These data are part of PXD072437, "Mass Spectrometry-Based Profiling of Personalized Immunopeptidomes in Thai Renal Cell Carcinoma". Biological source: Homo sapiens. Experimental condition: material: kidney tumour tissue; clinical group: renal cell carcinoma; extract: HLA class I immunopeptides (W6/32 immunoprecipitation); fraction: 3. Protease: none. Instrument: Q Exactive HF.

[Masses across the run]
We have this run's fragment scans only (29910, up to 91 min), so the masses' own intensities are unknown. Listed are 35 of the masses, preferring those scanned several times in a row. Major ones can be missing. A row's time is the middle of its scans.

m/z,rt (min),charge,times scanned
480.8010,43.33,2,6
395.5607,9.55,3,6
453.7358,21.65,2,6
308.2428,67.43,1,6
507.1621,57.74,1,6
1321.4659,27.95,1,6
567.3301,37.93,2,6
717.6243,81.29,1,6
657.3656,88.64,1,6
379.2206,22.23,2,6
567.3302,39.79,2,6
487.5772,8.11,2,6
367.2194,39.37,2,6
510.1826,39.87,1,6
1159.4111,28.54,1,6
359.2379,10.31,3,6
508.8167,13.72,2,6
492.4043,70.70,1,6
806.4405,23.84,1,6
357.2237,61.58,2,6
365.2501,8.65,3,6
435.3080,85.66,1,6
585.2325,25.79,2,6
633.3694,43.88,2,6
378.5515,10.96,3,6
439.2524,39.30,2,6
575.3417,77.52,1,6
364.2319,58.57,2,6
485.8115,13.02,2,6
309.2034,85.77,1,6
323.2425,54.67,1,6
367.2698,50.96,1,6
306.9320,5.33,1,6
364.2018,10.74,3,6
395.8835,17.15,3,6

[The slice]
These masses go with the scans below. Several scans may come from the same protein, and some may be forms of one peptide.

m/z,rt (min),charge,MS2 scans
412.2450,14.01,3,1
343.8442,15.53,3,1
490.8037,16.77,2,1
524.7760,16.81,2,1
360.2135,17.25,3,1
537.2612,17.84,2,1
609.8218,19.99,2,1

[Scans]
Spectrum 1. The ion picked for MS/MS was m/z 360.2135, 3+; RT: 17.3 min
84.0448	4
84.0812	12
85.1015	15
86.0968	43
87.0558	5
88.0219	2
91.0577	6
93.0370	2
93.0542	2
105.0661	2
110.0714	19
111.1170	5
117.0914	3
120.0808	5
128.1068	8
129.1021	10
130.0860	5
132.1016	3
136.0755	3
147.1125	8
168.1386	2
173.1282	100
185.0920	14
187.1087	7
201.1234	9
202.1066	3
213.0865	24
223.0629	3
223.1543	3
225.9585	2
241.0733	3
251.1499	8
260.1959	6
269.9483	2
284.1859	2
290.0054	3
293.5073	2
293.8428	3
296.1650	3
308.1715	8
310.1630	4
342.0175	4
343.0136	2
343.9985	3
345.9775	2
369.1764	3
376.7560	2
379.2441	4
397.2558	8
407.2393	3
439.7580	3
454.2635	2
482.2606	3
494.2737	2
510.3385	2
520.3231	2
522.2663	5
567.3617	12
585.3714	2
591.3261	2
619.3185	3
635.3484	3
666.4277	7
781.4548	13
Ions assigned: 173.1282 a2, 86.0968 imm(L/I), 213.0865 int(PD), 110.0714 imm(H), 185.0920 int(PD-CO), 781.4548 y7, 567.3617 y5, 84.0812 imm(K-NH3), 129.1021 y1-H2O, 201.1234 b2, 251.1499 int(LH), 397.2558 y3, 147.1125 y1, 308.1715 int(GLH), 666.4277 y6, 260.1959 y2, 130.0860 y1-NH3, 379.2441 y3-H2O, 407.2393 int(VGLH), 619.3185 int(PDVGLH), 482.2606 int(PDVGL), 369.1764 int(PDVG), 439.7580 y8(2+), 223.1543 int(LH-CO), 284.1859 y5(2+), 510.3385 y4, 293.5073 y8(3+)
ID: SIPDVGLHLK
Posterior probability: 0.99
From: Neuroblast differentiation-associated protein AHNAK (AHNAK, Q09666)

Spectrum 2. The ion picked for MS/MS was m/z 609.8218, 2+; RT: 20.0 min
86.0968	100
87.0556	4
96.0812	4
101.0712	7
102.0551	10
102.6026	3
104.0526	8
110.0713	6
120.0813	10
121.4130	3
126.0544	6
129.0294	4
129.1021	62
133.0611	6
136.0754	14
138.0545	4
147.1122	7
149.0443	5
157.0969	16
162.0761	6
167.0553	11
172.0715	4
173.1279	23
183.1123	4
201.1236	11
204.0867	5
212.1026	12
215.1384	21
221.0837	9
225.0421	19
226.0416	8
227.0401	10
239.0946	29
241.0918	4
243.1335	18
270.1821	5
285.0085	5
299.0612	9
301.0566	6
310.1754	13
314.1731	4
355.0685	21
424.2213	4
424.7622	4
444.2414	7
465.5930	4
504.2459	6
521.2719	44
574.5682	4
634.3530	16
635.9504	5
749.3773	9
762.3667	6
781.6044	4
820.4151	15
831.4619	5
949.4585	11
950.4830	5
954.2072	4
Ions assigned: 86.0968 imm(L/I), 129.1021 a2, 521.2719 y4, 215.1384 int(LE-CO), 243.1335 int(LE), 157.0969 b2, 634.3530 y5, 820.4151 y7, 136.0754 imm(Y), 310.1754 y2, 212.1026 int(PN), 949.4585 y8, 102.0551 imm(E), 749.3773 y6, 147.1122 y1, 504.2459 y4-NH3, 270.1821 b3, 87.0556 imm(N), 424.2213 y3
ID: GVLEADLPNYK
Posterior probability: 0.99
From: Nuclear cap-binding protein subunit 1 (NCBP1, Q09161)

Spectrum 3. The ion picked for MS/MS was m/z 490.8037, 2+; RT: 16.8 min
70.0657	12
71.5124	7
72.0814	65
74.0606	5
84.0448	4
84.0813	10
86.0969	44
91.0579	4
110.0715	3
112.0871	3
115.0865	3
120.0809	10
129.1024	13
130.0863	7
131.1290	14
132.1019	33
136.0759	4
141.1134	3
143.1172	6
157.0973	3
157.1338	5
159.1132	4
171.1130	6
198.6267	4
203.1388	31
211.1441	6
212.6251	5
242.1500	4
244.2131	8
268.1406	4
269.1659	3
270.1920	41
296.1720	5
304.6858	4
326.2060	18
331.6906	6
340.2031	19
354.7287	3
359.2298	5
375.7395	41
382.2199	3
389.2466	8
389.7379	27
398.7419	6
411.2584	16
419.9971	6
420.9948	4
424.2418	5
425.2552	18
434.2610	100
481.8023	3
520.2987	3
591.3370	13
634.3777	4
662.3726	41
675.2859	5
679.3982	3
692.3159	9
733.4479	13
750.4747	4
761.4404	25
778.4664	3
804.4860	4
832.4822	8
Ions assigned: 72.0814 imm(V), 86.0969 imm(L/I), 270.1920 int(RL), 662.3726 b6-NH3, 132.1019 y1, 203.1388 y2, 389.7379 b7(2+), 761.4404 b7-NH3, 340.2031 b6(2+), 425.2552 b8(2+), 591.3370 b5-NH3, 832.4822 b8-NH3, 331.6906 b6-NH3(2+), 143.1172 int(AV-CO), 171.1130 int(AV), 296.1720 b5-NH3(2+), 424.2418 b3, 750.4747 a7, 304.6858 b5(2+), 268.1406 b2, 84.0448 a1, 242.1500 int(AAV), 269.1659 b4(2+), 679.3982 b6, 778.4664 b7, 112.0871 imm(R-NH3), 481.8023 prec-H2O(2+), 520.2987 b4-NH3
ID: (-17.03)-QRRLAAVAL
Posterior probability: 0.99
From: Ras GTPase-activating-like protein IQGAP1 (IQGAP1, P46940)

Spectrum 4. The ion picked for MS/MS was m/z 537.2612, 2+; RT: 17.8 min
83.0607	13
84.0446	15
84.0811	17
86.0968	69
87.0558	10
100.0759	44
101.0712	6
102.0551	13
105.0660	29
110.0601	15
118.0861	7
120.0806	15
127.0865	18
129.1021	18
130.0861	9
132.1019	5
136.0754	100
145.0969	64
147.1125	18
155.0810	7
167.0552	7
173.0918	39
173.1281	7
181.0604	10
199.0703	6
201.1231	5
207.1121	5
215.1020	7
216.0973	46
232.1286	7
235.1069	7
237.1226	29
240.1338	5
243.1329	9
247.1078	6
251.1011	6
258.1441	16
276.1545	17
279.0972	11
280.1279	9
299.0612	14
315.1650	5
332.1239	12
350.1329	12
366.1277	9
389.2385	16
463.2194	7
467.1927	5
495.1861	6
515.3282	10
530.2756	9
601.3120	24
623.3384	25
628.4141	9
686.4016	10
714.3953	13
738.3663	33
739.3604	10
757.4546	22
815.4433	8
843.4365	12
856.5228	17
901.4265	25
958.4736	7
Ions assigned: 136.0754 imm(Y), 86.0968 imm(L/I), 145.0969 a2, 173.0918 b2, 738.3663 y6, 901.4265 y7, 623.3384 y5, 147.1125 y1, 129.1021 y1-H2O, 276.1545 y2, 84.0811 imm(K-NH3), 258.1441 y2-H2O, 389.2385 y3, 120.0806 imm(F), 84.0446 imm(E-H2O), 102.0551 imm(E), 350.1329 int(DSF), 332.1239 int(DSF-H2O), 279.0972 int(YD), 366.1277 int(YDS), 243.1329 int(LE), 130.0861 y1-NH3, 155.0810 b2-H2O, 235.1069 int(SF), 463.2194 int(DSFL), 251.1011 int(YD-CO), 207.1121 int(SF-CO)
ID: ATYDSFLEK
Posterior probability: 0.99
From: Actin remodeling regulator NHS (NHS, Q6T4R5)

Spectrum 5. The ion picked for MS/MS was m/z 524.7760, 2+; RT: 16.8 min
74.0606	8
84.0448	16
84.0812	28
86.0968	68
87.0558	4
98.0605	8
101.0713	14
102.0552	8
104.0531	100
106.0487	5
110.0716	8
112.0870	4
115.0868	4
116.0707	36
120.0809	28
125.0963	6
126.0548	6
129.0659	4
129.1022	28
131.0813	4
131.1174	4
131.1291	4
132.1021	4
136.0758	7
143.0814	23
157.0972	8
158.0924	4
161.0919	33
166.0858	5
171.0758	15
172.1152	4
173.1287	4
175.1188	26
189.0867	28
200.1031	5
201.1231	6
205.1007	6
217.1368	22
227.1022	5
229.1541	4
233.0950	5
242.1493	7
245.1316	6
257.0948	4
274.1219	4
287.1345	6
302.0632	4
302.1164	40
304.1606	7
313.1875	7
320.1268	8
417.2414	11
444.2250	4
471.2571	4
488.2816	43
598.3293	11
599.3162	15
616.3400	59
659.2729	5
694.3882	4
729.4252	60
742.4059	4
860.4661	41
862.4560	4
Ions assigned: 104.0531 imm(M), 86.0968 imm(L/I), 729.4252 y6, 616.3400 y5, 488.2816 y4, 860.4661 y7, 302.1164 b3-H2O, 161.0919 a2, 189.0867 b2, 175.1188 y1, 217.1368 int(ML-CO), 84.0448 imm(E-H2O), 599.3162 y5-NH3, 171.0758 b2-H2O, 101.0713 imm(Q), 417.2414 y3, 598.3293 y5-H2O, 320.1268 b3, 102.0552 imm(E), 74.0606 imm(T), 242.1493 int(LQ), 304.1606 y2, 313.1875 int(LQA), 245.1316 int(ML), 287.1345 y2-NH3, 205.1007 int(TM-CO), 233.0950 int(TM), 200.1031 int(QA), 471.2571 y4-NH3, 444.2250 int(MLQA), 158.0924 y1-NH3, 112.0870 imm(R-NH3)
ID: STMLQAIER
Posterior probability: 0.99
From: Coatomer subunit gamma-1 (COPG1, Q9Y678)

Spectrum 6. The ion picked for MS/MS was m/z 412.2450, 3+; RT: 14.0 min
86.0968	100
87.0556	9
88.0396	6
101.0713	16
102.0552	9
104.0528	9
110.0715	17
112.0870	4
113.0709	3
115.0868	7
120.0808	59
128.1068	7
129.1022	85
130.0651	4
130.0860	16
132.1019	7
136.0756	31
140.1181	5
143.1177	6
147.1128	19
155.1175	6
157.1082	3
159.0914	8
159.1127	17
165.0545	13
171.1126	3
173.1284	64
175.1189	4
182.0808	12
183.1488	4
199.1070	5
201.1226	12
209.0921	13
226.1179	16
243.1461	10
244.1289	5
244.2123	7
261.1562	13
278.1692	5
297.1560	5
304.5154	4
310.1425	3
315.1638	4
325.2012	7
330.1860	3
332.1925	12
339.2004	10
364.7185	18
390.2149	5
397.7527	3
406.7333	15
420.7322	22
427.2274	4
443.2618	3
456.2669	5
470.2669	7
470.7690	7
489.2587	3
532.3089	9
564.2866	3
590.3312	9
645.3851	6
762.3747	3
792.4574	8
Ions assigned: 86.0968 imm(L/I), 129.1022 y1-H2O, 173.1284 a2, 120.0808 imm(F), 147.1128 y1, 130.0860 y1-NH3, 261.1562 y2, 332.1925 y3, 201.1226 b2, 243.1461 y2-H2O, 590.3312 b5, 87.0556 imm(N), 532.3089 y5, 792.4574 y7, 645.3851 y6, 244.1289 y2-NH3, 390.2149 int(NKF), 297.1560 b3-H2O, 315.1638 b3, 443.2618 b4
ID: TVNKFLSLANK
Posterior probability: 0.99
From: U3 small nucleolar RNA-associated protein NOL7 (NOL7, Q9UMY1)

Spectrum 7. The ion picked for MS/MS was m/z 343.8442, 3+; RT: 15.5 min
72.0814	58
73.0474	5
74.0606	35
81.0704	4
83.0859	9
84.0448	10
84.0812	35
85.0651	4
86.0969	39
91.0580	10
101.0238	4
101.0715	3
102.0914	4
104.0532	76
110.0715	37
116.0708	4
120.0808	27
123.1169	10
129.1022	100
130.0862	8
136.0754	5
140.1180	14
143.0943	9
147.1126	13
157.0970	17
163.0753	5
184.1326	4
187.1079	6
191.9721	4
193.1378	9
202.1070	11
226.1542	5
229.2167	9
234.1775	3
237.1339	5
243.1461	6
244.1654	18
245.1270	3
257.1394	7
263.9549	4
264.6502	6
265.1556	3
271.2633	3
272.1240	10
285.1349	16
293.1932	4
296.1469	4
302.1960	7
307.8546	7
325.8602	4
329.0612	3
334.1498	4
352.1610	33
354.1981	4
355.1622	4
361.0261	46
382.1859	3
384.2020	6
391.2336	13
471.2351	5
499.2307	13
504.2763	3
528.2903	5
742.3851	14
Ions assigned: 129.1022 y1-H2O, 104.0532 imm(M), 72.0814 imm(V), 110.0715 imm(H), 74.0606 y1(2+), 84.0812 imm(K-NH3), 352.1610 int(DVH), 120.0808 imm(F), 244.1654 y2, 742.3851 y6, 499.2307 int(DVHF), 391.2336 y3, 147.1126 y1, 272.1240 int(GVD), 130.0862 y1-NH3, 384.2020 int(VHF), 264.6502 y4(2+), 226.1542 y2-H2O, 528.2903 y4, 382.1859 int(HFP)
ID: MGVDVHFPK
Posterior probability: 0.99
From: Neuroblast differentiation-associated protein AHNAK (AHNAK, Q09666)

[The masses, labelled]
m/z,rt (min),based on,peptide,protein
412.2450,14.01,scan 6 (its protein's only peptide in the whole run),TVNKFLSLANK,NOL7 (rests on one peptide)
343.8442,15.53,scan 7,MGVDVHFPK,AHNAK
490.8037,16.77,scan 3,(-17.03)-QRRLAAVAL,IQGAP1
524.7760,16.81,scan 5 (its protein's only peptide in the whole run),STMLQAIER,COPG1 (rests on one peptide)
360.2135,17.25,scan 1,SIPDVGLHLK,AHNAK
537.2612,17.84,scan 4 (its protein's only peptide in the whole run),ATYDSFLEK,NHS (rests on one peptide)
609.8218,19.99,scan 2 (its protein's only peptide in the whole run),GVLEADLPNYK,NCBP1 (rests on one peptide)

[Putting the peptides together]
- Scans 1 and 7: 2 peptides of Neuroblast differentiation-associated protein AHNAK (AHNAK, Q09666). These scans cover residues 1452-1461 and 5678-5686 of its 5890 residues.